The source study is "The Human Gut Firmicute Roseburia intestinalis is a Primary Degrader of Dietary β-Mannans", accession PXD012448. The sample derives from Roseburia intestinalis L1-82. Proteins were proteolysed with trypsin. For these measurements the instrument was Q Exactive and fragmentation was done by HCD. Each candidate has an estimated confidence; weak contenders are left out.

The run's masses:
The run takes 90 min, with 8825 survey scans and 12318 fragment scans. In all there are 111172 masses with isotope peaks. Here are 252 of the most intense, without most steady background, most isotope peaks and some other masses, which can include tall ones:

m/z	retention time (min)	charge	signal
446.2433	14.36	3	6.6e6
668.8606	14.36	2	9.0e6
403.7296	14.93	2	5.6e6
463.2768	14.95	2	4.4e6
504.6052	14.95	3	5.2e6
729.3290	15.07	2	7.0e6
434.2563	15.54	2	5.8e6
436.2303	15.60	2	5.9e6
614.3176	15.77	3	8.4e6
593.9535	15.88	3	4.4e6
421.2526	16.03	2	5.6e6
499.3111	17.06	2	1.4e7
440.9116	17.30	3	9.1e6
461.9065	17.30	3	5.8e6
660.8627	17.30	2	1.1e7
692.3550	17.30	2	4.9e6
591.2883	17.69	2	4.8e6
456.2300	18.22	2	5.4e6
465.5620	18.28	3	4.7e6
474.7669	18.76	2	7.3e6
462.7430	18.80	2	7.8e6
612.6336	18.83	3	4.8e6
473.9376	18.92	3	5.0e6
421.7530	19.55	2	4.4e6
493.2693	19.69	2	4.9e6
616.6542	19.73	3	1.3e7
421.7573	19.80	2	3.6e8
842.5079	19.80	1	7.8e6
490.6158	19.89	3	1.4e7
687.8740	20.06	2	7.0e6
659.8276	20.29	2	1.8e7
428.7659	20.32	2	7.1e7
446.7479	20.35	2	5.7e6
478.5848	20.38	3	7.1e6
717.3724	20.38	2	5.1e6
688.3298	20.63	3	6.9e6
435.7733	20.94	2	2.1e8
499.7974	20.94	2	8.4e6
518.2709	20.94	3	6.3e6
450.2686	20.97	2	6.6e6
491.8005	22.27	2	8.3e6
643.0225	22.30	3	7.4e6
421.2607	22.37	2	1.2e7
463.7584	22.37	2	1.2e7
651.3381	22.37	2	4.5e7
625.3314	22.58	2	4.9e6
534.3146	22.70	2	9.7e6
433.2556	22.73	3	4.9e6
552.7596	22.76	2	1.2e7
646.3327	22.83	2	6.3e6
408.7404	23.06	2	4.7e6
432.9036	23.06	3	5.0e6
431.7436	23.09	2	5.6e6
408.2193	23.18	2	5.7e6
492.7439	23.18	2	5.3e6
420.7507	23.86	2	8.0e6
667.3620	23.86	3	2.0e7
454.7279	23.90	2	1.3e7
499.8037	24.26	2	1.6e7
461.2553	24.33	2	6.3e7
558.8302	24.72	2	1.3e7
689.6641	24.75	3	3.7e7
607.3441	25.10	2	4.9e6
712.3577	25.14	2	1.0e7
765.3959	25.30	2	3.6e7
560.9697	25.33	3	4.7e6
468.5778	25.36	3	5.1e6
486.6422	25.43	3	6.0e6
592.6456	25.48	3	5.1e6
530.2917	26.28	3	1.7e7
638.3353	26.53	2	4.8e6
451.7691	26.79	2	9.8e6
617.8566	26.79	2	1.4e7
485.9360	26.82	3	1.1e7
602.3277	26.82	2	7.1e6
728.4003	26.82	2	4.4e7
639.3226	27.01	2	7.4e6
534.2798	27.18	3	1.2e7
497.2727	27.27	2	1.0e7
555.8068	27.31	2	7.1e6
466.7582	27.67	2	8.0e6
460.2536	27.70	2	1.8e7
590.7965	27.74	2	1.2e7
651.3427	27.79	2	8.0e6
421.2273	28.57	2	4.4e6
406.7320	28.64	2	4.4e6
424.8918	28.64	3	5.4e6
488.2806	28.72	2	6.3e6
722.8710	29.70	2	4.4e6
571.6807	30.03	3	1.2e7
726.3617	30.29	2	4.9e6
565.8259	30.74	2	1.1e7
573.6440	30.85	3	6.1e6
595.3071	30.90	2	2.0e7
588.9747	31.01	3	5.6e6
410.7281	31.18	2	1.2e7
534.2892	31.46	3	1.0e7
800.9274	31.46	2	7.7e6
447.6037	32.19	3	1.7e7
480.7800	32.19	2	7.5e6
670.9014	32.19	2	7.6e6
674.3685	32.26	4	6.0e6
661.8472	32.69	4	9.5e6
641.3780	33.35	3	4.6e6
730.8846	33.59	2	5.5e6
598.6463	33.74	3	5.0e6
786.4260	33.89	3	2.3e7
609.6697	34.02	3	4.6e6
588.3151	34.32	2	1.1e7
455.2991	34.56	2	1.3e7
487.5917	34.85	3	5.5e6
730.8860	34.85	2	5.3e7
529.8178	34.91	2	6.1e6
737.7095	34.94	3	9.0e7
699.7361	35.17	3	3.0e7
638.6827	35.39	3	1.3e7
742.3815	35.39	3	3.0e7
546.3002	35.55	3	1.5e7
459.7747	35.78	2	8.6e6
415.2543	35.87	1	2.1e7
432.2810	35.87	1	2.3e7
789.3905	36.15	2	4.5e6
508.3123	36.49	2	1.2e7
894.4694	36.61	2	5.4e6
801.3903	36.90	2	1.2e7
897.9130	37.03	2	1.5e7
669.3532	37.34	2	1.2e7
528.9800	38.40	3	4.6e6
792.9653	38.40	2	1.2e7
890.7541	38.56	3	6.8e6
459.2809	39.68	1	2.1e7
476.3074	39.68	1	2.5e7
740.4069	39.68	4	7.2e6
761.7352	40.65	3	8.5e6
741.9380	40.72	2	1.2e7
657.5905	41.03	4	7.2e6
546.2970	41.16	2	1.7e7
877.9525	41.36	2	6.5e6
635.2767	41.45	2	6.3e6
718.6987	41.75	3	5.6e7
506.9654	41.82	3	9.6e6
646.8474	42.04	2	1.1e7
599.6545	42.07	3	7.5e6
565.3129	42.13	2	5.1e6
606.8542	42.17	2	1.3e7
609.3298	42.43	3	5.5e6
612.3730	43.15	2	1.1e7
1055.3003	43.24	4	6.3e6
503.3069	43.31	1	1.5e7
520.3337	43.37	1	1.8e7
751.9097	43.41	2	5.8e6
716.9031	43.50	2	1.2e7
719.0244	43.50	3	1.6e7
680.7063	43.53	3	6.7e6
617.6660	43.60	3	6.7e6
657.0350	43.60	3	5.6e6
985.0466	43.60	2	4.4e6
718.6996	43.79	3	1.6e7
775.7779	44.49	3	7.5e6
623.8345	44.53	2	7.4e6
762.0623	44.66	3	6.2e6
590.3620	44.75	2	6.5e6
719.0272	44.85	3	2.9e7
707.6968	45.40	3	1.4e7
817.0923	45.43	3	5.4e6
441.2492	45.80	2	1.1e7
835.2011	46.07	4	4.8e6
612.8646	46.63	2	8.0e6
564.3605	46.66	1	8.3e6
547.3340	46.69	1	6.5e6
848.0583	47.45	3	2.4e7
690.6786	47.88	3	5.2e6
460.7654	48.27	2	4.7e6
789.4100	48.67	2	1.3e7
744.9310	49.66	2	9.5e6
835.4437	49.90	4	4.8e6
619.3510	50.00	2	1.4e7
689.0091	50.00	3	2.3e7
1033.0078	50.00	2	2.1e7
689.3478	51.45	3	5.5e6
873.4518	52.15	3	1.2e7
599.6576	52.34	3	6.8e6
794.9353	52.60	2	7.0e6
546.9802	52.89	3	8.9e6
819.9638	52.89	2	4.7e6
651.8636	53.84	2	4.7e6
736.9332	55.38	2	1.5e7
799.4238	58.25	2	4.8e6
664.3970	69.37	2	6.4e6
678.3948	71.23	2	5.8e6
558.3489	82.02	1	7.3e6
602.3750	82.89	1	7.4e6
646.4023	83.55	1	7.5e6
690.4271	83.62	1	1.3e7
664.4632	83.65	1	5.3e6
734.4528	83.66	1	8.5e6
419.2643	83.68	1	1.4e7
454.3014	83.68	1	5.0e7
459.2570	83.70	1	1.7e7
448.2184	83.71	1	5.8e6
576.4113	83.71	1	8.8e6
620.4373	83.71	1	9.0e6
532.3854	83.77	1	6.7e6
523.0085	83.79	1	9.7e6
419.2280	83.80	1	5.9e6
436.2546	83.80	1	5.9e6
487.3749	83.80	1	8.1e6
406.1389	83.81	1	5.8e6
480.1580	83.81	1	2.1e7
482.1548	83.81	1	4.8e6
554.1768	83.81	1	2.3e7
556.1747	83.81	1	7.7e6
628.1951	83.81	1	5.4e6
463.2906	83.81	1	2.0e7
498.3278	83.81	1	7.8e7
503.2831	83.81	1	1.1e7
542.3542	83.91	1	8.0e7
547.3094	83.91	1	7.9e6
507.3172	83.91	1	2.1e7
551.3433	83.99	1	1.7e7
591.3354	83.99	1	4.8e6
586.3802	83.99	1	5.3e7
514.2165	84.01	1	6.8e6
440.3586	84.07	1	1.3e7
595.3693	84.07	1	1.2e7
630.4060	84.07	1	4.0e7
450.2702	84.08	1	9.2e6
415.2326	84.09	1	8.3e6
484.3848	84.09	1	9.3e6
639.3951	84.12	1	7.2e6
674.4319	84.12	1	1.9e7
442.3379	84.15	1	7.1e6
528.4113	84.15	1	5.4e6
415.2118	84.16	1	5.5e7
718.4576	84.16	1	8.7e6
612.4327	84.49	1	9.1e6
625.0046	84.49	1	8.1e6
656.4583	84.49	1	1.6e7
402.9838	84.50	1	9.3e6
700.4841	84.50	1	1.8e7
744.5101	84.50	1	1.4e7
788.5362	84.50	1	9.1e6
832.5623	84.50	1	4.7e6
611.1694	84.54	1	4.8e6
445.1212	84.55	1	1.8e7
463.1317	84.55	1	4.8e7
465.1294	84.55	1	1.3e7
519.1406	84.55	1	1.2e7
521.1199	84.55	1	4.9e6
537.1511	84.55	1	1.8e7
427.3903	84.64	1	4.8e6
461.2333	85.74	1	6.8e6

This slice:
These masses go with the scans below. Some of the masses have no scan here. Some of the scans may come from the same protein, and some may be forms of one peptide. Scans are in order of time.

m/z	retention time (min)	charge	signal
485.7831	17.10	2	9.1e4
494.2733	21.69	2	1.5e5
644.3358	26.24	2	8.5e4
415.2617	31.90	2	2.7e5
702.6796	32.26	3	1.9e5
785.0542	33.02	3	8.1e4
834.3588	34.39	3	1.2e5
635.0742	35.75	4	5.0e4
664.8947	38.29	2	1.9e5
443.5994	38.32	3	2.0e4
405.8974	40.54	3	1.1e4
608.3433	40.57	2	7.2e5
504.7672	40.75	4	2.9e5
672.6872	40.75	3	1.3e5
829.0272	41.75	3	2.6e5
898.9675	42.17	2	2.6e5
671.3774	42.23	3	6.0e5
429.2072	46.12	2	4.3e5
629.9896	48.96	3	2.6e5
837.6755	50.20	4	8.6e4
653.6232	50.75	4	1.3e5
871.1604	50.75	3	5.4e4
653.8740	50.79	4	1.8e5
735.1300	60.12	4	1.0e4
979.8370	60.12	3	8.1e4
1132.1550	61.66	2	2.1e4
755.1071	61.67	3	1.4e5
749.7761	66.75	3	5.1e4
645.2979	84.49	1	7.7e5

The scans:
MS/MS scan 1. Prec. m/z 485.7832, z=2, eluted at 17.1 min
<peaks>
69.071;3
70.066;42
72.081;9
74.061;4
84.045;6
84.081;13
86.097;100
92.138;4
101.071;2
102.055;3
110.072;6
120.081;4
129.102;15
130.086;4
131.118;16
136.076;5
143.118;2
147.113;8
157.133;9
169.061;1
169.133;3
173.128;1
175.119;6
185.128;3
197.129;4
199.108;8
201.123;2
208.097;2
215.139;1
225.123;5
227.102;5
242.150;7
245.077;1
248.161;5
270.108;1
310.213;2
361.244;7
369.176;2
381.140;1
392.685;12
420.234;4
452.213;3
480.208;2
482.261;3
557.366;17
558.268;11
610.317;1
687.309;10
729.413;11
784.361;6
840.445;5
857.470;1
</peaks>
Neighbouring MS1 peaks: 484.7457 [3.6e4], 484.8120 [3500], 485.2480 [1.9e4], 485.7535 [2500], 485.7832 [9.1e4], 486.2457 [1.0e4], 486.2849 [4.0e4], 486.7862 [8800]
What each peak is: y1 147.113 | y2 248.161 | y3 361.244 | y5 557.366 | y7 729.413 | y8 857.470 | b2 242.150 | b6 610.317 | y1-18 129.102 | y1-17 130.086 | y8-17 840.445 | y8-18^2+ 420.234 | b2-17 225.123 | int. PV-28 169.133 | int. PV 197.129 | int. LT 215.139 | int. GDP 270.108 | int. PVL 310.213 | int. GDPV 369.176 | Imm-P 70.066 | Imm-V 72.081 | Imm-T 74.061 | Imm-Q-17 84.045 | Imm-K-17 84.081 | Imm-L/I 86.097 | Imm-Q 101.071
Top hit: IQGDPVLTK
Chance of being right: 0.99
Not ruled out: none
Protein: Peptide deformylase (def, C7GGL1)

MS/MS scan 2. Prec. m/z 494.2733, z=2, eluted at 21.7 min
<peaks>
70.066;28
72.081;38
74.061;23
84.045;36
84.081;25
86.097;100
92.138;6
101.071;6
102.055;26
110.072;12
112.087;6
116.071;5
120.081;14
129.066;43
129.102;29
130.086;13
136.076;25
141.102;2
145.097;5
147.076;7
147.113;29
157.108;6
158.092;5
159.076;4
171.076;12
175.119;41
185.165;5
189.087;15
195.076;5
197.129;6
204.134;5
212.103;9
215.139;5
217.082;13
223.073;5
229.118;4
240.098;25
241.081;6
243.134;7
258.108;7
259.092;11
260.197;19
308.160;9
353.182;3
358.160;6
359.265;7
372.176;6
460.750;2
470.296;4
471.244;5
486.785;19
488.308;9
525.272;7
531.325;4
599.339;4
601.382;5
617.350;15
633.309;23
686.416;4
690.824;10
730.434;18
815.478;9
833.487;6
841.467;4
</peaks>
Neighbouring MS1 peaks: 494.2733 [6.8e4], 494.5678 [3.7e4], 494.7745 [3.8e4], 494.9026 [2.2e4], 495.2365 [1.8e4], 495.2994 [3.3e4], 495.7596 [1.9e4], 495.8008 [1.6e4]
What each peak is: y1 147.113 | y2 260.197 | y3 359.265 | y4 488.308 | y5 617.350 | y6 730.434 | b2 258.108 | y1-18 129.102 | y1-17 130.086 | y4-18 470.296 | y5-18 599.339 | y7-17 841.467 | b2-18 240.098 | b2-17 241.081 | b3-18 353.182 | a1 102.055 | int. EEV 358.160 | int. IEE 372.176 | int. IEEV 471.244 | Imm-V 72.081 | Imm-E-18 84.045 | Imm-K-17 84.081 | Imm-L/I 86.097 | Imm-Q 101.071
Top hit: EQIEEVLK
Chance of being right: 0.98
Not ruled out: none
Protein: Zinc-binding GTPase YeiR (yeiR_2, A0AAQ2UBZ6)

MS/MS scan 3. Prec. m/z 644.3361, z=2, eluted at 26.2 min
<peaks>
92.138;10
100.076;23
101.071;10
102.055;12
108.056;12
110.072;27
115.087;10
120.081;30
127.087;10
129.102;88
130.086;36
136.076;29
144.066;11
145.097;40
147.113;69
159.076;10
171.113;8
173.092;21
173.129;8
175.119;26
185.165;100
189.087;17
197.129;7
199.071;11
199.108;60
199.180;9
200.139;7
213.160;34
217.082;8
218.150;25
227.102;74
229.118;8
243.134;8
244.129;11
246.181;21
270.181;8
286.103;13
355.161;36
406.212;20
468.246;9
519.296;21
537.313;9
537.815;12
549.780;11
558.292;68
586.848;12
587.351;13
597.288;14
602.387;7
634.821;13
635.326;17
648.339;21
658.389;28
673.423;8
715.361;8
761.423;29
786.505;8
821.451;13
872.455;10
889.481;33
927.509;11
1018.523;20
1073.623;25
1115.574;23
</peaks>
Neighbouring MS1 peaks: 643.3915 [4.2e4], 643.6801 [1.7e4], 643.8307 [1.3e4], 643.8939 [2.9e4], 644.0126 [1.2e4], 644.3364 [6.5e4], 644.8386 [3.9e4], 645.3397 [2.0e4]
What each peak is: y1 147.113 | y2 246.181 | y3 406.212 | y4 519.296 | y5 648.339 | y6 761.423 | y7 889.481 | y8 1018.523 | y9 1115.574 | y9^2+ 558.292 | b2 173.092 | y1-18 129.102 | y1-17 130.086 | y7-17 872.455 | y9-17^2+ 549.780 | a2 145.097 | precursor-18^2+ 635.326 | int. PEQ 355.161 | int. PEQL 468.246 | int. PEQLE 597.288 | Imm-Q 101.071 | Imm-E 102.055
Top hit: ATPEQLELC[+57.0215]VK
Chance of being right: 0.99
Not ruled out: none
Protein: Zinc-binding GTPase YeiR (yeiR_2, A0AAQ2UBZ6)
Probably co-isolated: IVGTELAKDIVK [z=2] - b2 213.160 | b3 270.181 | y5 602.387 | y6 673.423 | y7 786.505 | b9 927.509 | y10 1073.623

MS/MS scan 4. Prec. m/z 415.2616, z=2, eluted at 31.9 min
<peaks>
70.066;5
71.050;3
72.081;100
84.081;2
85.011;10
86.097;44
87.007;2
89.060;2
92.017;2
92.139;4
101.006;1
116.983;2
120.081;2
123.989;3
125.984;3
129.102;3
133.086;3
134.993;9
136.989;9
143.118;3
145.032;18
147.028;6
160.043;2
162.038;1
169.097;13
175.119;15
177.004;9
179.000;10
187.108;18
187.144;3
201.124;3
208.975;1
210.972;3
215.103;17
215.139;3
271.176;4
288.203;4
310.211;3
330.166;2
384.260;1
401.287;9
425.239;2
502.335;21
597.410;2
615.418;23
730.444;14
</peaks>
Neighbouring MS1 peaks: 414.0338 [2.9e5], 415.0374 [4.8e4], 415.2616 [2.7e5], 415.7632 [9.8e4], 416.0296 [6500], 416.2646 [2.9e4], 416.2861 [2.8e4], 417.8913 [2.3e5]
What each peak is: y1 175.119 | y2 288.203 | y3 401.287 | y4 502.335 | y5 615.418 | y6 730.444 | b2 215.103 | y2-17 271.176 | y3-17 384.260 | y5-18 597.410 | a2 187.108 | int. LT-28 187.144 | int. LT 215.139 | int. DLT 330.166 | Imm-V 72.081 | Imm-L/I 86.097
Top hit: VDLTLIR
Chance of being right: 0.99
Not ruled out: none
Protein: Transcription antitermination protein NusB (nusB, C7GCC8)

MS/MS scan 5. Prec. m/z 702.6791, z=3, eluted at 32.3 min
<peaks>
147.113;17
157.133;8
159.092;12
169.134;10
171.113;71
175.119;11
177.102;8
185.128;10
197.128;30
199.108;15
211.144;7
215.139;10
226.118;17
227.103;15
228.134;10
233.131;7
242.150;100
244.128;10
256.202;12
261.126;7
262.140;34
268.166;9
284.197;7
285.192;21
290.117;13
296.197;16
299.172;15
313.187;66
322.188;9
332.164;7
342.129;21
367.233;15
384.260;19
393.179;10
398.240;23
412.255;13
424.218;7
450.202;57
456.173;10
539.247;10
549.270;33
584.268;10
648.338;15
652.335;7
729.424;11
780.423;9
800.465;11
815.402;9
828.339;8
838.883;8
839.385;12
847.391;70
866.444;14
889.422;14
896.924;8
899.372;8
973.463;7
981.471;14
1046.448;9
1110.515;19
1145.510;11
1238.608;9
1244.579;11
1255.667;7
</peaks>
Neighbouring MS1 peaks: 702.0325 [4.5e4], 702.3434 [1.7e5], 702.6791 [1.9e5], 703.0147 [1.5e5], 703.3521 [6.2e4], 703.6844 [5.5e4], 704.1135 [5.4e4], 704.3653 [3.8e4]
What each peak is: y1 147.113 | y2 262.140 | y3 393.179 | y4 450.202 | y5 549.270 | y6 648.338 | y8 866.444 | y9 981.471 | y10 1110.515 | y11 1238.608 | y15^2+ 847.391 | y16^2+ 896.924 | b2 171.113 | b3 242.150 | b4 313.187 | b5 412.255 | y2-18 244.128 | y15-17^2+ 838.883 | a4 285.192 | a5 384.260 | int. LA-28 157.133 | int. VP-28 169.134 | int. LA 185.128 | int. VP 197.128 | int. PE-28 199.108 | int. PE 227.103 | int. AVP 268.166 | int. PED 342.129 | int. PEDN 456.173 | int. PEDNK 584.268 | y15-17^2+ M+1 839.385
Top hit: GLAAVPEDNKEDAFVVGMDK picked at isotope +1
Chance of being right: 0.99
Not ruled out: none
Protein: Protein GrpE (grpE, C7GAI1)

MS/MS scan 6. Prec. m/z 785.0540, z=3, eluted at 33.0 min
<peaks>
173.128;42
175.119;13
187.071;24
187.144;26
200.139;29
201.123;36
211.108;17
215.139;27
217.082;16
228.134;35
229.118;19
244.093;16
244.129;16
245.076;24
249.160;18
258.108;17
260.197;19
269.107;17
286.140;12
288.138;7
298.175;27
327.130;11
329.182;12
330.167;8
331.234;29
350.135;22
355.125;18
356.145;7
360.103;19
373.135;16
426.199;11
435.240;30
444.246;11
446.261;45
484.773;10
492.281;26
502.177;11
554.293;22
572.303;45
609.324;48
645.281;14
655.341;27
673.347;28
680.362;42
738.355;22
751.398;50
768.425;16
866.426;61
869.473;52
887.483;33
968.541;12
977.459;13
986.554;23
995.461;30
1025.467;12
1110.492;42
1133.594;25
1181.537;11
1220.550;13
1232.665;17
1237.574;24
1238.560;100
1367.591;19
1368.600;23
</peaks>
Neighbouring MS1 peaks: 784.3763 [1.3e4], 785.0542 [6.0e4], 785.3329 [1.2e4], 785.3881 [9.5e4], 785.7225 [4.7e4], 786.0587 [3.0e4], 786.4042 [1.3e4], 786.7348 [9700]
What each peak is: y2 260.197 | y3 331.234 | y4 446.261 | y5 609.324 | y6 680.362 | y7 751.398 | y8 866.426 | y9 995.461 | y10 1110.492 | y11 1181.537 | y12 1238.560 | y13 1367.591 | b2 244.129 | b5 572.303 | b6 673.347 | b8 887.483 | b8^2+ 444.246 | b9 986.554 | y9-18 977.459 | y12-18 1220.550 | b5-18 554.293 | b6-18 655.341 | b7-18 768.425 | b8-18 869.473 | b8-18^2+ 435.240 | b9-18 968.541 | b9-18^2+ 484.773 | int. TV-28 173.128 | int. EG 187.071 | int. TI-28 187.144 | int. TV 201.123 | int. VE-18 211.108 | int. TI 215.139 | int. DE-28 217.082 | int. VE 229.118 | int. DQ 244.093 | int. DE 245.076 | int. EGA 258.108 | int. VEG 286.140 | int. QTV 329.182 | int. TVE 330.167 | int. AYD 350.135 | int. DED 360.103 | int. EGAD 373.135 | y13 M+1 1368.600
Top hit: KDQTVTITVEGADEDAAYDALK
Chance of being right: 0.99
Not ruled out: none
Protein: Phosphocarrier protein HPr (ptsH_2, C7GD81)

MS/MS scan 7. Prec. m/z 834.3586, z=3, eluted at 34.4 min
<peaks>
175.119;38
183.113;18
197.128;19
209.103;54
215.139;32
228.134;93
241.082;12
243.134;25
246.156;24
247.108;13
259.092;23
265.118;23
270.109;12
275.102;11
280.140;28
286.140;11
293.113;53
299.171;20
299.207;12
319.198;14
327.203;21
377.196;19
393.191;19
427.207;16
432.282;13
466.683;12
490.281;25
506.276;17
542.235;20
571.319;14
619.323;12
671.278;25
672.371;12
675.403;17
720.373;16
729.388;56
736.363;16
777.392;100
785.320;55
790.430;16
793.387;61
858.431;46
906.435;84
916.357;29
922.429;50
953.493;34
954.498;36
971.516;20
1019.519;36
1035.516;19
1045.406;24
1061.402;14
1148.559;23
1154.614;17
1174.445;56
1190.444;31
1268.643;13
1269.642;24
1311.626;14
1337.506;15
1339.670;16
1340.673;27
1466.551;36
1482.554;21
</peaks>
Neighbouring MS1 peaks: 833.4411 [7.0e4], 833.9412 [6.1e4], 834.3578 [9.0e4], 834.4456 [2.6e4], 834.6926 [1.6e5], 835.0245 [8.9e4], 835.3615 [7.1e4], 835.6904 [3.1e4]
What each peak is: y1 175.119 | y2 246.156 | y3 377.196 | y4 490.281 | y5 619.323 | y6 720.373 | y7 777.392 | y8 906.435 | y9 1019.519 | y10 1148.559 | y11 1311.626 | b2 209.103 | b3 280.140 | b4 427.207 | b5 542.235 | b6 671.278 | b7 785.320 | b8^2+ 466.683 | b9 1061.402 | b10 1190.444 | b12 1482.554
Top hit: AHAFDENM[+15.9949]EEYEIEGTELMAR
Chance of being right: 0.98
Not ruled out: none
Protein: Peptide deformylase (def, C7GGL1)

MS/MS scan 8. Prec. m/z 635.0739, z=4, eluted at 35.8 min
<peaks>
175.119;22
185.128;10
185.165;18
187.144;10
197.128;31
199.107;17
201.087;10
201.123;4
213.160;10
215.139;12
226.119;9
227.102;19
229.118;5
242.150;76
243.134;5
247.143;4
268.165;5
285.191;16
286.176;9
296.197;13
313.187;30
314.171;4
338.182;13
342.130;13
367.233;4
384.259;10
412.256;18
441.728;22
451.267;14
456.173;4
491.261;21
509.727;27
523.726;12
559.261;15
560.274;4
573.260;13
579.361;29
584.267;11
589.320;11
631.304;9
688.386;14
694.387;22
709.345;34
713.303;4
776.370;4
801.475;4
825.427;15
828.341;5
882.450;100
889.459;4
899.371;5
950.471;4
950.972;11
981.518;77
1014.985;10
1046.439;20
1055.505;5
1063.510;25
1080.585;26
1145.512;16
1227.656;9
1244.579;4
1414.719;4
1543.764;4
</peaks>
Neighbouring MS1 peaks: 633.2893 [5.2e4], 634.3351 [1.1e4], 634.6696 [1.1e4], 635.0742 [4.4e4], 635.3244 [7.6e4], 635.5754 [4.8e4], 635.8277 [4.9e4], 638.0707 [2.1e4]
What each peak is: y1 175.119 | y2 338.182 | y3 451.267 | y4 579.361 | y5 694.387 | y6 825.427 | y7 882.450 | y7^2+ 441.728 | y8 981.518 | y8^2+ 491.261 | y9 1080.585 | y10 1227.656 | y16^2+ 950.471 | y17^2+ 1014.985 | y18^2+ 1063.510 | y18^3+ 709.345 | b3 242.150 | b4 313.187 | b5 412.256 | a4 285.191 | a5 384.259 | int. LA 185.128 | int. VP 197.128 | int. PE-28 199.107 | int. PE 227.102 | int. FV 247.143 | int. AVP 268.165 | int. PED 342.130 | int. PEDN 456.173 | int. PEDNK 584.267
Top hit: GLAAVPEDNKEDAFVVGMDKIYR
Chance of being right: 0.99
Not ruled out: none
Protein: Protein GrpE (grpE, C7GAI1)

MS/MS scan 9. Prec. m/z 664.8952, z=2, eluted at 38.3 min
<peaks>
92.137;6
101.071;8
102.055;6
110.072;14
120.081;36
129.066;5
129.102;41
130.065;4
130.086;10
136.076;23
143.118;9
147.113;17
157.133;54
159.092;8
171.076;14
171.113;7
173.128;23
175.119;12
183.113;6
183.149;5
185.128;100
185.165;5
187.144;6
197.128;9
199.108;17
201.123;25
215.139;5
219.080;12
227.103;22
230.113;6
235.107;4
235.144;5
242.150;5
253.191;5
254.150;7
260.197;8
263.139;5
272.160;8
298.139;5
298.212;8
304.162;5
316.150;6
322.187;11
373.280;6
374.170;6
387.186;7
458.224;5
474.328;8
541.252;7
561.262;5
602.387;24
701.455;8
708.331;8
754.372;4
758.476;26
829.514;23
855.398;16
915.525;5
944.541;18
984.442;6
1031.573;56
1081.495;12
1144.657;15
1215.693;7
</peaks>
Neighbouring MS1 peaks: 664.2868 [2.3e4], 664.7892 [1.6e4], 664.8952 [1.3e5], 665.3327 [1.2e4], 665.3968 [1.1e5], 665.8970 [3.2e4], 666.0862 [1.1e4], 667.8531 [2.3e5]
What each peak is: y1 147.113 | y2 260.197 | y3 373.280 | y4 474.328 | y6 602.387 | y7 701.455 | y8 758.476 | y9 829.514 | y10 944.541 | y11 1031.573 | y12 1144.657 | y13 1215.693 | b2 185.128 | b3 298.212 | y1-18 129.102 | y1-17 130.086 | a2 157.133 | int. AG-28 101.071 | int. AG 129.066 | int. IS-28 173.128 | int. IS-18 183.113 | int. TL-28 187.144 | int. TL-18 197.128 | int. IS 201.123 | int. TL 215.139 | int. GAT 230.113 | int. AIS-18 254.150 | int. AIS 272.160 | int. ISD-18 298.139 | int. ISD 316.150 | int. AISD 387.186
Top hit: IAISDAGVGATLLK
Chance of being right: 0.99
Not ruled out: none
Protein: Formiminotransferase-cyclodeaminase (ROSINTL182_05466, C7G6F3)
Probably co-isolated: DMPEFFQEER [z=2] - y1 175.119 | y2 304.162 | y4 561.262 | y5 708.331 | y6 855.398 | y7 984.442 | y8 1081.495

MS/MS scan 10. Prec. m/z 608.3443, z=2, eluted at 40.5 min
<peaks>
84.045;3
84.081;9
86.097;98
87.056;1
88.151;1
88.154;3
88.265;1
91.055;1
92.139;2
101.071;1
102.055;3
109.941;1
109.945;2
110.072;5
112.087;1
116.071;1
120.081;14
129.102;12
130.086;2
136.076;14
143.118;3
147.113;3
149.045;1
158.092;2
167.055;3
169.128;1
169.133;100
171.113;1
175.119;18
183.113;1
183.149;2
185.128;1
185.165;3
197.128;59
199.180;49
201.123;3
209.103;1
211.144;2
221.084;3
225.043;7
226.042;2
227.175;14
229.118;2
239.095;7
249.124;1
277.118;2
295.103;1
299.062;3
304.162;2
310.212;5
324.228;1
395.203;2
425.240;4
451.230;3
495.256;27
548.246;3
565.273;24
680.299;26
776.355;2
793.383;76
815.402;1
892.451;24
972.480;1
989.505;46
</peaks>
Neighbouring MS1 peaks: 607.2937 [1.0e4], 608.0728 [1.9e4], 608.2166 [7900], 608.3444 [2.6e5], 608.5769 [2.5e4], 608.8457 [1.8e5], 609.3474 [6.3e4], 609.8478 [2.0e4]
What each peak is: y1 175.119 | y2 304.162 | y3 451.230 | y4 565.273 | y5 680.299 | y6 793.383 | y7 892.451 | y8 989.505 | y8^2+ 495.256 | b2 227.175 | b3 324.228 | y1-17 158.092 | y4-17 548.246 | y6-17 776.355 | y8-17 972.480 | a2 199.180 | int. PV-28 169.133 | int. LP-28 183.149 | int. PV 197.128 | int. ID-28 201.123 | int. LP 211.144 | int. ID 229.118 | int. FE-28 249.124 | int. FE 277.118 | int. LPV 310.212 | int. PVID 425.240 | Imm-E-18 84.045 | Imm-L/I 86.097 | Imm-N 87.056 | Imm-E 102.055 | Imm-R-17 112.087 | Imm-F 120.081
Top hit: ILPVIDNFER
Chance of being right: 0.99
Not ruled out: none
Protein: Protein GrpE (grpE, C7GAI1)

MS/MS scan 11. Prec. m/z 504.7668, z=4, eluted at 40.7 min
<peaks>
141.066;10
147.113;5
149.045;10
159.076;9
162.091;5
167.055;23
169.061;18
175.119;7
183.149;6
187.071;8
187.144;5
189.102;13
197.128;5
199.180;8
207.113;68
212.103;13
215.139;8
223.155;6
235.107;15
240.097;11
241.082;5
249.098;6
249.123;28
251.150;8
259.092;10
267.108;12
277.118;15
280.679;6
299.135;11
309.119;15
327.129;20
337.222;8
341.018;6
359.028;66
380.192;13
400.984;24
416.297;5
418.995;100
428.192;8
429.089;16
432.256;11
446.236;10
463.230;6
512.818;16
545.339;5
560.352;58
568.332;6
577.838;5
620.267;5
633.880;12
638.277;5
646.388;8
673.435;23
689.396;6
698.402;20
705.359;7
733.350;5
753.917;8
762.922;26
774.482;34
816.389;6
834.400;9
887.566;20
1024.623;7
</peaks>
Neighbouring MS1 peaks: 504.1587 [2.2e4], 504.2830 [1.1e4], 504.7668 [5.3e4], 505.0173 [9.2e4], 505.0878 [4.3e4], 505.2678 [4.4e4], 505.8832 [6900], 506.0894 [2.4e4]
What each peak is: y1 147.113 | y3 416.297 | y5 560.352 | y5^2+ 280.679 | y6 673.435 | y6^2+ 337.222 | y7 774.482 | y8 887.566 | y9 1024.623 | y9^2+ 512.818 | y11^2+ 633.880 | y12^2+ 698.402 | y13^2+ 762.922 | b2 187.071 | y10-18^2+ 568.332 | y12-18^2+ 689.396 | y13-18^2+ 753.917 | b2-18 169.061 | b3-18 240.097 | b4-18 327.129 | a2 159.076 | int. LEH 380.192
Top hit: EGASFEELEHLTLGSLRK
Chance of being right: 0.99
Not ruled out: none
Protein: Probable nitronate monooxygenase (RIL182_00326, C7G5L2)

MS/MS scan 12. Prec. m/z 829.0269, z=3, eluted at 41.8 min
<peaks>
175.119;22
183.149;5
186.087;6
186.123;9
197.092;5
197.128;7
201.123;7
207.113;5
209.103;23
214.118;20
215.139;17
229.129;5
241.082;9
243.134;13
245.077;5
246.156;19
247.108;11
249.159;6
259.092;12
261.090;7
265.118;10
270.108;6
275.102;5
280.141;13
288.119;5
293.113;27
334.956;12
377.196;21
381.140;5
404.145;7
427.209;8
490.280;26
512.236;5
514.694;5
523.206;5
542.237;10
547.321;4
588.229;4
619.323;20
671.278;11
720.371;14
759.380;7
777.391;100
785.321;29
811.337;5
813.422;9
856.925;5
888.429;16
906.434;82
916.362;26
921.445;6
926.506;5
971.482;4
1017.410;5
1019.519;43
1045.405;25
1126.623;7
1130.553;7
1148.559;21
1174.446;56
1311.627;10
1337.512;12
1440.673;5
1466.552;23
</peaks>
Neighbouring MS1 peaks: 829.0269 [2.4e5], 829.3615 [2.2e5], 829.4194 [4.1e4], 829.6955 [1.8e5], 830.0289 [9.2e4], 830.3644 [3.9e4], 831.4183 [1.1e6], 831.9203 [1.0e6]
Against scan 7, the neutral mass is about 16.00 Da lighter. The peaks in common include scan 7's y4, y5, y6, y7, y8, y9, y10 and y11. Shifted by that mass: scan 7's b9 to 1045.405, b10 to 1174.446, b12 to 1466.552.
What each peak is: y1 175.119 | y2 246.156 | y3 377.196 | y4 490.280 | y5 619.323 | y6 720.371 | y7 777.391 | y8 906.434 | y9 1019.519 | y10 1148.559 | y11 1311.627 | y12 1440.673 | b2 209.103 | b3 280.141 | b4 427.209 | b5 542.237 | b6 671.278 | b7 785.321 | b8 916.362 | b9 1045.405 | b9^2+ 523.206 | b10 1174.446 | b11 1337.512 | b12 1466.552 | y2-17 229.129 | y7-18 759.380 | y8-18 888.429 | y10-18 1130.553 | b9-17^2+ 514.694 | a9 1017.410 | int. EI-28 215.139 | int. EE-18 241.082 | int. EI 243.134 | int. DE 245.077 | int. EE 259.092 | int. ME 261.090 | int. EY-28 265.118 | int. EGT-18 270.108 | int. EY-18 275.102 | int. EGT 288.119 | int. EY 293.113
Top hit: AHAFDENMEEYEIEGTELMAR
Chance of being right: 0.99
Not ruled out: none
Protein: Peptide deformylase (def, C7GGL1)

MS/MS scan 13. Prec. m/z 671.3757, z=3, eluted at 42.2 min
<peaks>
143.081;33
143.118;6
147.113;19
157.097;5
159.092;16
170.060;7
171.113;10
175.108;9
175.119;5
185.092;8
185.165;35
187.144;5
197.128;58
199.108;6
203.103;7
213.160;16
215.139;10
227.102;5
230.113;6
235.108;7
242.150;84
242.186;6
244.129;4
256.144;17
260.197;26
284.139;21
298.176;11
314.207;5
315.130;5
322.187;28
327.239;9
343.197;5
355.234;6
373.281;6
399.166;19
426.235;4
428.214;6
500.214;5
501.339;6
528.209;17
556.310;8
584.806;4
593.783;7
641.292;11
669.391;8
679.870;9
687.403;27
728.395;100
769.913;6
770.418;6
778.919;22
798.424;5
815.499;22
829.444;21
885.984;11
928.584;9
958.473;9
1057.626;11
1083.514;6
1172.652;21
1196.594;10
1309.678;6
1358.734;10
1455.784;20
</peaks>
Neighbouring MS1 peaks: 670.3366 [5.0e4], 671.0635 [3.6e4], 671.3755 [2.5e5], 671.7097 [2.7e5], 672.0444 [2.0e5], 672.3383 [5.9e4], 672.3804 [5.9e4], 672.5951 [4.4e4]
What each peak is: y1 147.113 | y2 260.197 | y3 373.281 | y3^2+ 187.144 | y4 501.339 | y6 687.403 | y7 815.499 | y8 928.584 | y9 1057.626 | y10 1172.652 | y11 1358.734 | y11^2+ 679.870 | y12 1455.784 | y12^2+ 728.395 | y13^2+ 778.919 | y14^2+ 829.444 | y15^2+ 885.984 | b2 143.081 | b3 242.150 | b4 355.234 | y2-18 242.186 | y6-18 669.391 | y13-18^2+ 769.913 | a4 327.239 | int. AV-28 143.118 | int. AV 171.113 | int. TT-28 175.108 | int. TT-18 185.092 | int. VI-28 185.165 | int. IT-18 197.128 | int. TP 199.108 | int. TT 203.103 | int. VI 213.160 | int. IT 215.139 | int. PW-28 256.144 | int. PW 284.139 | int. VIT 314.207 | int. GEQ 315.130 | int. PWD 399.166 | int. GEQI 428.214 | int. TPWD 500.214 | int. PWDE 528.209 | int. PWDEI 641.292 | Imm-W 159.092 | y13-18^2+ M+1 770.418
Top hit: AAVITTPWDEIKGEQILK
Chance of being right: 0.99
Not ruled out: none
Protein: Zinc-binding GTPase YeiR (yeiR_2, A0AAQ2UBZ6)

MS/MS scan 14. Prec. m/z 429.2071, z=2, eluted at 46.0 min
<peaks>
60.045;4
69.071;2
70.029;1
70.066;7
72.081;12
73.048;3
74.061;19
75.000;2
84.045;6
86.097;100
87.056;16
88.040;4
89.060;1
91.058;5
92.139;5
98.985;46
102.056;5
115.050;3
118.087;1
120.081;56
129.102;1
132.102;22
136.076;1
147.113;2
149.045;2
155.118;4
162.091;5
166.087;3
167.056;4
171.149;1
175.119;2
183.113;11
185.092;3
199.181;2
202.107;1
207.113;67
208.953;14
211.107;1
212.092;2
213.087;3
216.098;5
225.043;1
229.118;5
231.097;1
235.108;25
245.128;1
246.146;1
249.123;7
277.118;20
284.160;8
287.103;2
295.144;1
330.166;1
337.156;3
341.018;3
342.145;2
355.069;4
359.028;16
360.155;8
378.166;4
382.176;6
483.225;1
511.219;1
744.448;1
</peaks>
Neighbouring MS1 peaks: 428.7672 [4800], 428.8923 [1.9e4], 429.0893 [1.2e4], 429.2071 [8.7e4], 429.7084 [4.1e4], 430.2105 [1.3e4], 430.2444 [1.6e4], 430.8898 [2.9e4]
What each peak is: y1 132.102 | y2 246.146 | b2 235.108 | b3 382.176 | b4 511.219 | y2-17 229.118 | y3-17 330.166 | a1 60.045 | a2 207.113 | a4 483.225 | int. ET-18 213.087 | int. TN 216.098 | int. ET 231.097 | int. FE-28 249.123 | int. FE 277.118 | int. FF 295.144 | int. FET-18 360.155 | int. FET 378.166 | Imm-T 74.061 | Imm-E-18 84.045 | Imm-L/I 86.097 | Imm-N 87.056 | Imm-E 102.056 | Imm-F 120.081
Top hit: SFFETNL
Chance of being right: 0.95
Not ruled out: none
Protein: Phosphocarrier protein HPr (ptsH_2, C7GD81)

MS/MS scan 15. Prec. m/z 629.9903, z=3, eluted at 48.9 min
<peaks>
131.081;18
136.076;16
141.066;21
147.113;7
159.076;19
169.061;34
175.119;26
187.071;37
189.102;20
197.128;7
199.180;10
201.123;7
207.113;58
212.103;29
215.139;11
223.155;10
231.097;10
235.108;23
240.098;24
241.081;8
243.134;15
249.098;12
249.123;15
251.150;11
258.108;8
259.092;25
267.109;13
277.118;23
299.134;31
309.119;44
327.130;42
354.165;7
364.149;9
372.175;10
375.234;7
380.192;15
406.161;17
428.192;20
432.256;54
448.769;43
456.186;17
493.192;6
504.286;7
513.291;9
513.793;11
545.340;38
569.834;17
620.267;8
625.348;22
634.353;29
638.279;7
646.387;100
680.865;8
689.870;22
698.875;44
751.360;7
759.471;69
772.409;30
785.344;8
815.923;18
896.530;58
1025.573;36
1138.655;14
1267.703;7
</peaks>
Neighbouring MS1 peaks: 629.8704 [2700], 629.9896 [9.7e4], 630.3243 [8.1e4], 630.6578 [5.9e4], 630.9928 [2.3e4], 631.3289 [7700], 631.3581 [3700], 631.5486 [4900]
Compared with scan 11, the neutral mass is about 128.09 Da lighter. Shared peaks include that scan's b2. Moved by the same mass: that scan's y5 to 432.256 (y4 here), y6 to 545.340 (y5 here), y7 to 646.387 (y6 here), y8 to 759.471 (y7 here), y9 to 896.530 (y8 here).
What each peak is: y1 175.119 | y3 375.234 | y4 432.256 | y5 545.340 | y6 646.387 | y7 759.471 | y8 896.530 | y8^2+ 448.769 | y9 1025.573 | y9^2+ 513.291 | y10 1138.655 | y10^2+ 569.834 | y11 1267.703 | y11^2+ 634.353 | y12^2+ 698.875 | y13^2+ 772.409 | y14^2+ 815.923 | b2 187.071 | b3 258.108 | y9-18^2+ 504.286 | y11-18^2+ 625.348 | y12-18^2+ 689.870 | b2-18 169.061 | b3-18 240.098 | b4-18 327.130 | a2 159.076 | int. LT-18 197.128 | int. SL 201.123 | int. SF-28 207.113 | int. LT 215.139 | int. HL-28 223.155 | int. EE-28 231.097 | int. SF 235.108 | int. EE-18 241.081 | int. EL 243.134 | int. EH-18 249.098 | int. FE-28 249.123 | int. HL 251.150 | int. EE 259.092 | int. EH 267.109 | int. FE 277.118 | int. EEL-18 354.165 | int. SFE 364.149 | int. EEL 372.175 | int. LEH 380.192 | int. FEE 406.161 | int. SFEE 493.192 | y9^2+ M+1 513.793
Top hit: EGASFEELEHLTLGSLR
Chance of being right: 0.99
Not ruled out: none
Protein: Probable nitronate monooxygenase (RIL182_00326, C7G5L2)

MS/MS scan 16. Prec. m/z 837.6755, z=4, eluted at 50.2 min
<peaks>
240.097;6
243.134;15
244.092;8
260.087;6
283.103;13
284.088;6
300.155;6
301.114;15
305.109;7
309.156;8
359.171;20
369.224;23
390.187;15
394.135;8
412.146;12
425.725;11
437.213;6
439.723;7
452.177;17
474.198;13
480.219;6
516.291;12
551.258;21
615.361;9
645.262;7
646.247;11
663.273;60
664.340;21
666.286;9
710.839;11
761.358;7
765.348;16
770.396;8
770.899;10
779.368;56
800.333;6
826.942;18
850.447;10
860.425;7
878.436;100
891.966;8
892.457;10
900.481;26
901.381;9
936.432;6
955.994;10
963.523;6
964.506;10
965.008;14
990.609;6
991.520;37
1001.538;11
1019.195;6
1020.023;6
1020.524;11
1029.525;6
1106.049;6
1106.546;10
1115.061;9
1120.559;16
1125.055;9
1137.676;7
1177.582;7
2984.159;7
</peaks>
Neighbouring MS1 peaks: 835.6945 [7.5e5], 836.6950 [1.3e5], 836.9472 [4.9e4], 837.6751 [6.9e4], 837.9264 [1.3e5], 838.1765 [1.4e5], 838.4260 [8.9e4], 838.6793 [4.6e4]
What each peak is: y8 878.436 | y8^2+ 439.723 | y9 991.520 | y10 1120.559 | y11 1177.582 | y8-18 860.425
Top hit: LIYDEKMAAVSSSVN[+0.9840]VITTFGELNGKAGEFR
Chance of being right: 0.40
Not ruled out: LIYDEKMAAVSSSVNVITTFGELNGKAGEFR picked at isotope +1 - 0.20
Protein: DUF4194 domain-containing protein (RIL182_01486, A0AAQ2UBR2), if the peptide is right

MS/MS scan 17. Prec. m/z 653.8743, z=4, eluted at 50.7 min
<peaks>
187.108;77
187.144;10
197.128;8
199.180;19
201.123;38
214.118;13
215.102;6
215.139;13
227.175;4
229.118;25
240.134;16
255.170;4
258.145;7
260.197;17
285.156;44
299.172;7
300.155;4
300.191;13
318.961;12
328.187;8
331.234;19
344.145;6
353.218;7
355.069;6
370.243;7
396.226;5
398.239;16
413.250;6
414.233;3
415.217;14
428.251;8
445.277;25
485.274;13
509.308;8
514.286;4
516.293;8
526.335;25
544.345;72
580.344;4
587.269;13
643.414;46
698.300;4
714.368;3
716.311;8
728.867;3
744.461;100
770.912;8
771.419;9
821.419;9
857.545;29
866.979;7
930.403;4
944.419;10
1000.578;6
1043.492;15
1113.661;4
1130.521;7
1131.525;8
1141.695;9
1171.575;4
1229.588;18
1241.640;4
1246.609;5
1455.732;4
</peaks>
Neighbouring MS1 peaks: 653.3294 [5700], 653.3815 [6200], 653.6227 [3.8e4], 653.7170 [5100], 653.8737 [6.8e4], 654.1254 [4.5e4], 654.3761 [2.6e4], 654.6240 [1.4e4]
What each peak is: y2 260.197 | y3 331.234 | y4 445.277 | y5 544.345 | y6 643.414 | y7 744.461 | y8 857.545 | y11 1141.695 | b2 187.108 | b3 300.191 | b4 415.217 | b5 514.286 | b7 771.419 | b10 1130.521 | b11 1229.588 | b15^2+ 821.419 | y4-17 428.251 | int. IT-28 187.144 | int. IT-18 197.128 | int. LI-28 199.180 | int. TV 201.123 | int. VN 214.118 | int. DV 215.102 | int. IT 215.139 | int. LI 227.175 | int. ID 229.118 | int. EK-18 240.134 | int. EK 258.145 | int. LNG 285.156 | int. NAL 299.172 | int. VID 328.187 | int. DVE 344.145 | int. LNGL 398.239 | int. KLNG 413.250 | int. TVVN 414.233 | b10 M+1 1131.525
Top hit: SVIDVEKDEDVKLNGLITVVNALK picked at isotope +1
Chance of being right: 0.99
Not ruled out: none
Protein: Zinc-binding GTPase YeiR (yeiR_2, A0AAQ2UBZ6)

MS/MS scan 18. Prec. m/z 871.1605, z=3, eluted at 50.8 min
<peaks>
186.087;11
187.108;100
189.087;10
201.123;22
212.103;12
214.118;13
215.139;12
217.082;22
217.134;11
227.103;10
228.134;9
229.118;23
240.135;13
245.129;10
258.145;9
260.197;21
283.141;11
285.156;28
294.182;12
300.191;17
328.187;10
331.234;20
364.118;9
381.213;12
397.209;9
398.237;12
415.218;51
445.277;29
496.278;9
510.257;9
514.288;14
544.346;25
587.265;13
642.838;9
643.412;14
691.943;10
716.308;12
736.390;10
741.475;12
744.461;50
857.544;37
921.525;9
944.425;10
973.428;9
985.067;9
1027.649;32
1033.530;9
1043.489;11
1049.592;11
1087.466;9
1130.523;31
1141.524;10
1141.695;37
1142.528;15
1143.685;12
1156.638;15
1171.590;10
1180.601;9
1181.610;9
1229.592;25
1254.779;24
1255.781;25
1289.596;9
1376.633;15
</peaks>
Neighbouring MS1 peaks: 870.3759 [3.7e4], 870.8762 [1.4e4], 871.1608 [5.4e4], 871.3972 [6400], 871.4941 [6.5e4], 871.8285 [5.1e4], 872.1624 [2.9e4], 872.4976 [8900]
What each peak is: y2 260.197 | y3 331.234 | y4 445.277 | y5 544.346 | y6 643.412 | y7 744.461 | y8 857.544 | y10 1027.649 | y11 1141.695 | y12 1254.779 | y13^2+ 691.943 | y14^2+ 741.475 | y18^2+ 985.067 | y19^2+ 1049.592 | y21^2+ 1156.638 | b2 187.108 | b3 300.191 | b4 415.218 | b5 514.288 | b10 1130.523 | b11 1229.592 | b4-18 397.209 | b5-18 496.278 | int. NA 186.087 | int. TV 201.123 | int. VN 214.118 | int. IT 215.139 | int. LN 228.134 | int. ID 229.118 | int. EK-18 240.135 | int. EK 258.145 | int. LNG 285.156 | int. VID 328.187 | int. LNGL 398.237 | y12 M+1 1255.781
Top hit: SVIDVEKDEDVKLNGLITVVNALK
Chance of being right: 0.99
Not ruled out: none
Protein: Zinc-binding GTPase YeiR (yeiR_2, A0AAQ2UBZ6)

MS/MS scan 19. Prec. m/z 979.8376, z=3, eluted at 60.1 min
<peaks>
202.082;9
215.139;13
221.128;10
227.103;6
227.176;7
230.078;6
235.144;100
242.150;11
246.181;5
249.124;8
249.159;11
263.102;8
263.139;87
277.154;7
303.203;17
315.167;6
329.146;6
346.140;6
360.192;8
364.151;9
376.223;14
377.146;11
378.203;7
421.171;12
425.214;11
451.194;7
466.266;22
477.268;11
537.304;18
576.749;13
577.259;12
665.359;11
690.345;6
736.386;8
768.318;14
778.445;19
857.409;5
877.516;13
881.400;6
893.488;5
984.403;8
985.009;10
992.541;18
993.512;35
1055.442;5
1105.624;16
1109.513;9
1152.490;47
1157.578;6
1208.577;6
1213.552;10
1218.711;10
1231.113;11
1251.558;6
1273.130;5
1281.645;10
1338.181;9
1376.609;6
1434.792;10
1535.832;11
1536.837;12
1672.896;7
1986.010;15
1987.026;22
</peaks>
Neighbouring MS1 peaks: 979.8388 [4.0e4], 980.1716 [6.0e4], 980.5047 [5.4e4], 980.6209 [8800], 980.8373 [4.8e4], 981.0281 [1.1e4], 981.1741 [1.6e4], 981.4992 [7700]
What each peak is: y2 246.181 | y3 303.203 | y4 466.266 | y5 537.304 | y6 665.359 | y7 778.445 | y8 877.516 | y9 992.541 | y10 1105.624 | y11 1218.711 | y13 1434.792 | y14 1535.832 | y15 1672.896 | y18 1986.010 | y18^2+ 993.512 | y21^2+ 1157.578 | y22^2+ 1231.113 | y23^2+ 1281.645 | y24^2+ 1338.181 | b2 263.139 | b3 376.223 | b4 477.268 | y23-17^2+ 1273.130 | a2 235.144 | int. DN-28 202.082 | int. LT 215.139 | int. TF-28 221.128 | int. IL 227.176 | int. DN 230.078 | int. LQ 242.150 | int. TF 249.124 | int. YL-28 249.159 | int. FD 263.102 | int. YL 277.154 | int. DNV 329.146 | int. TFD-18 346.140 | int. YLT-18 360.192 | int. TFD 364.151 | int. FDN 377.146 | int. YLT 378.203 | int. PSEH 451.194 | y14 M+1 1536.837 | y18 M+1 1987.026
Top hit: VYLTFDNVPSEHTSEILDVLQAYGVK
Chance of being right: 0.99
Not ruled out: none
Protein: Bifunctional xylanase/deacetylase (RIL182_02157, A0AAQ2UBB8)

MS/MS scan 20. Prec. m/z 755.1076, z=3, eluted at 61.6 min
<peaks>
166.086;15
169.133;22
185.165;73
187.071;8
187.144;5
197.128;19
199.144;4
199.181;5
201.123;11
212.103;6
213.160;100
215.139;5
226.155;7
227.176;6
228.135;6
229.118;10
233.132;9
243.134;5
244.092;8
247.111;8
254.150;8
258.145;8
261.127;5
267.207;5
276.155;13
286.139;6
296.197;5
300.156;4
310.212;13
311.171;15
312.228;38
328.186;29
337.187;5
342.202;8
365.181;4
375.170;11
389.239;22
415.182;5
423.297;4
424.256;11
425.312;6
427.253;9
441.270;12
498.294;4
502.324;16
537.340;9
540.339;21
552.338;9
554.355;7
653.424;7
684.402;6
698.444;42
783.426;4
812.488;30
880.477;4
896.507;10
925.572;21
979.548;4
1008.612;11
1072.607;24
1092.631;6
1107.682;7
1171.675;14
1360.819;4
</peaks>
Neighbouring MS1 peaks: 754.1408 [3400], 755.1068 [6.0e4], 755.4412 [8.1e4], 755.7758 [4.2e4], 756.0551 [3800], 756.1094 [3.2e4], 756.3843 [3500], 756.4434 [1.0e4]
What each peak is: y2 276.155 | y3 389.239 | y4 502.324 | y6 698.444 | y7 812.488 | y8 925.572 | y9 1072.607 | y10 1171.675 | y12^2+ 684.402 | b2 213.160 | b3 312.228 | b4 425.312 | b5 540.339 | b6 653.424 | b9 896.507 | b11 1092.631 | y2-18 258.145 | y9-64 1008.612 | y10-64 1107.682 | y13-64 1360.819 | a2 185.165 | int. PV-28 169.133 | int. GE 187.071 | int. PV 197.128 | int. VV 199.144 | int. IL-28 199.181 | int. ID-28 201.123 | int. NP 212.103 | int. LE-28 215.139 | int. IL 227.176 | int. IN 228.135 | int. ID 229.118 | int. M[+15.9949]I-28 233.132 | int. LE 243.134 | int. GEG 244.092 | int. VM[+15.9949] 247.111 | int. GPV 254.150 | int. M[+15.9949]I 261.127 | int. DIG 286.139 | int. PVV 296.197 | int. IGE 300.156 | int. PVI 310.212 | int. NPV 311.171 | int. VID 328.186 | int. IDI 342.202 | int. M[+15.9949]IN 375.170 | int. DIGE 415.182 | int. PVIL 423.297 | int. INPV 424.256 | int. VVID 427.253 | int. VIDI 441.270 | int. PVILE 552.338
Top hit: IVVIDIGEGPVVM[+15.9949]INPVILEK
Chance of being right: 0.99
Not ruled out: none
Protein: Peptide deformylase (def, C7GGL1)

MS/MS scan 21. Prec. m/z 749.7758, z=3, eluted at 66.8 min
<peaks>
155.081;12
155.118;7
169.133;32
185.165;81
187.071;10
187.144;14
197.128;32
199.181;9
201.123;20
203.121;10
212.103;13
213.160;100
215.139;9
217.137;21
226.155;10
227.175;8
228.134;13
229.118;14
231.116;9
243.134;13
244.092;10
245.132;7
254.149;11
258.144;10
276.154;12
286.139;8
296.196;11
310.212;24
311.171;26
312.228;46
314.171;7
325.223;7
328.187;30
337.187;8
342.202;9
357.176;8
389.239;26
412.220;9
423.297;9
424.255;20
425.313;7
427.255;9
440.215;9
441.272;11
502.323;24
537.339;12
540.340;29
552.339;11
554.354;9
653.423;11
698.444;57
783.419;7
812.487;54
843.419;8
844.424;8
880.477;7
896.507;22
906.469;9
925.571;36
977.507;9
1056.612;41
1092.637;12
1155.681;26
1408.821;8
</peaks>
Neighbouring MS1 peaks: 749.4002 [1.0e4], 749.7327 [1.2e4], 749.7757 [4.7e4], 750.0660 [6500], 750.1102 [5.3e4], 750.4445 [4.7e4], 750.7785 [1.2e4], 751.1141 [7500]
Relative to scan 20, this peptide measures about 16.00 Da lighter. Recurring here: that scan's b9, b11, y2, y3, y4, y6, y7 and y8. Shifted by that mass: scan 20's y9 to 1056.612, y10 to 1155.681.
What each peak is: y2 276.154 | y3 389.239 | y4 502.323 | y6 698.444 | y7 812.487 | y8 925.571 | y9 1056.612 | y10 1155.681 | y13 1408.821 | b2 213.160 | b3 312.228 | b4 425.313 | b5 540.340 | b6 653.423 | b9 896.507 | b11 1092.637 | y2-18 258.144 | a2 185.165 | int. GP 155.081 | int. PV-28 169.133 | int. GE 187.071 | int. PV 197.128 | int. IL-28 199.181 | int. ID-28 201.123 | int. VM-28 203.121 | int. NP 212.103 | int. LE-28 215.139 | int. MI-28 217.137 | int. IL 227.175 | int. IN 228.134 | int. ID 229.118 | int. VM 231.116 | int. LE 243.134 | int. GEG 244.092 | int. MI 245.132 | int. GPV 254.149 | int. DIG 286.139 | int. PVV 296.196 | int. PVI 310.212 | int. NPV 311.171 | int. VID 328.187 | int. IDI 342.202 | int. IGEG 357.176 | int. PVIL 423.297 | int. INPV 424.255 | int. VVID 427.255 | int. VIDI 441.272 | int. PVILE 552.339
Top hit: IVVIDIGEGPVVMINPVILEK
Chance of being right: 0.99
Not ruled out: none
Protein: Peptide deformylase (def, C7GGL1)

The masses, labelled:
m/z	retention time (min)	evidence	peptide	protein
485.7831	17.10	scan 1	IQGDPVLTK	def
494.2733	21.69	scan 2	EQIEEVLK	Zinc-binding GTPase YeiR (A0AAQ2UBZ6)
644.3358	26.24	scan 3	ATPEQLELC[+57.0215]VK	Zinc-binding GTPase YeiR (A0AAQ2UBZ6)
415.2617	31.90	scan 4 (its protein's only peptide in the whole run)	VDLTLIR	nusB (rests on one peptide)
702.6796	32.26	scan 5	GLAAVPEDNKEDAFVVGMDK picked at isotope +1	grpE
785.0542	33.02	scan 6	KDQTVTITVEGADEDAAYDALK	Phosphocarrier protein HPr (C7GD81)
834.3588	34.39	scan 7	AHAFDENM[+15.9949]EEYEIEGTELMAR	def
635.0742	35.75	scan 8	GLAAVPEDNKEDAFVVGMDKIYR	grpE
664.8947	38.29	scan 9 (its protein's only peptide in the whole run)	IAISDAGVGATLLK	Formiminotransferase-cyclodeaminase (C7G6F3) (rests on one peptide)
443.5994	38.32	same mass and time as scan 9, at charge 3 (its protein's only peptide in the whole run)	IAISDAGVGATLLK	Formiminotransferase-cyclodeaminase (C7G6F3) (rests on one peptide)
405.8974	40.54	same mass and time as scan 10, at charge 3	ILPVIDNFER	grpE
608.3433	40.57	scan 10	ILPVIDNFER	grpE
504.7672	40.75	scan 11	EGASFEELEHLTLGSLRK	Probable nitronate monooxygenase (C7G5L2)
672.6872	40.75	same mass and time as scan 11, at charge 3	EGASFEELEHLTLGSLRK	Probable nitronate monooxygenase (C7G5L2)
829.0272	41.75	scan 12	AHAFDENMEEYEIEGTELMAR	def
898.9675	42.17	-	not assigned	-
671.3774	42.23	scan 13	AAVITTPWDEIKGEQILK	Zinc-binding GTPase YeiR (A0AAQ2UBZ6)
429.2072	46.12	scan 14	SFFETNL	Phosphocarrier protein HPr (C7GD81)
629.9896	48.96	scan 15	EGASFEELEHLTLGSLR	Probable nitronate monooxygenase (C7G5L2)
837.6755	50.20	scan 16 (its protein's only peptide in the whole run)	LIYDEKMAAVSSSVN[+0.9840]VITTFGELNGKAGEFR (only a guess)	DUF4194 domain-containing protein (A0AAQ2UBR2), if the peptide is right (rests on one peptide)
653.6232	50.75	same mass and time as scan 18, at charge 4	SVIDVEKDEDVKLNGLITVVNALK	Zinc-binding GTPase YeiR (A0AAQ2UBZ6)
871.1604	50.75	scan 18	SVIDVEKDEDVKLNGLITVVNALK	Zinc-binding GTPase YeiR (A0AAQ2UBZ6)
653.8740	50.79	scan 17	SVIDVEKDEDVKLNGLITVVNALK picked at isotope +1	Zinc-binding GTPase YeiR (A0AAQ2UBZ6)
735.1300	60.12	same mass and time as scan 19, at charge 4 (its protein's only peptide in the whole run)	VYLTFDNVPSEHTSEILDVLQAYGVK	Bifunctional xylanase/deacetylase (A0AAQ2UBB8) (rests on one peptide)
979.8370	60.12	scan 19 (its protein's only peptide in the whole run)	VYLTFDNVPSEHTSEILDVLQAYGVK	Bifunctional xylanase/deacetylase (A0AAQ2UBB8) (rests on one peptide)
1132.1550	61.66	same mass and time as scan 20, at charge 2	IVVIDIGEGPVVM[+15.9949]INPVILEK	def
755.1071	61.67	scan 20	IVVIDIGEGPVVM[+15.9949]INPVILEK	def
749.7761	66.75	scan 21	IVVIDIGEGPVVMINPVILEK	def
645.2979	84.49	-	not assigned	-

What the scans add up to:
- Scans 1, 7, 12, 20 and 21: 3 peptides of Peptide deformylase (def, C7GGL1). These scans cover residues 13-21, 63-83 and 111-131 of its 163 residues.
- Scans 2, 3, 13, 17 and 18: 4 peptides of Zinc-binding GTPase YeiR (yeiR_2, A0AAQ2UBZ6). These scans cover residues 104-127, 157-167, 176-193 and 314-321 of its 388 residues.
- Scans 5, 8 and 10: 3 peptides of Protein GrpE (grpE, C7GAI1). These scans cover residues 113-145 of its 211 residues.
- Scans 6 and 14: 2 peptides of Phosphocarrier protein HPr (ptsH_2, C7GD81). These scans cover residues 57-85 of its 85 residues.
- Scans 11 and 15: 2 peptides of Probable nitronate monooxygenase (RIL182_00326, C7G5L2). These scans cover residues 246-263 of its 307 residues.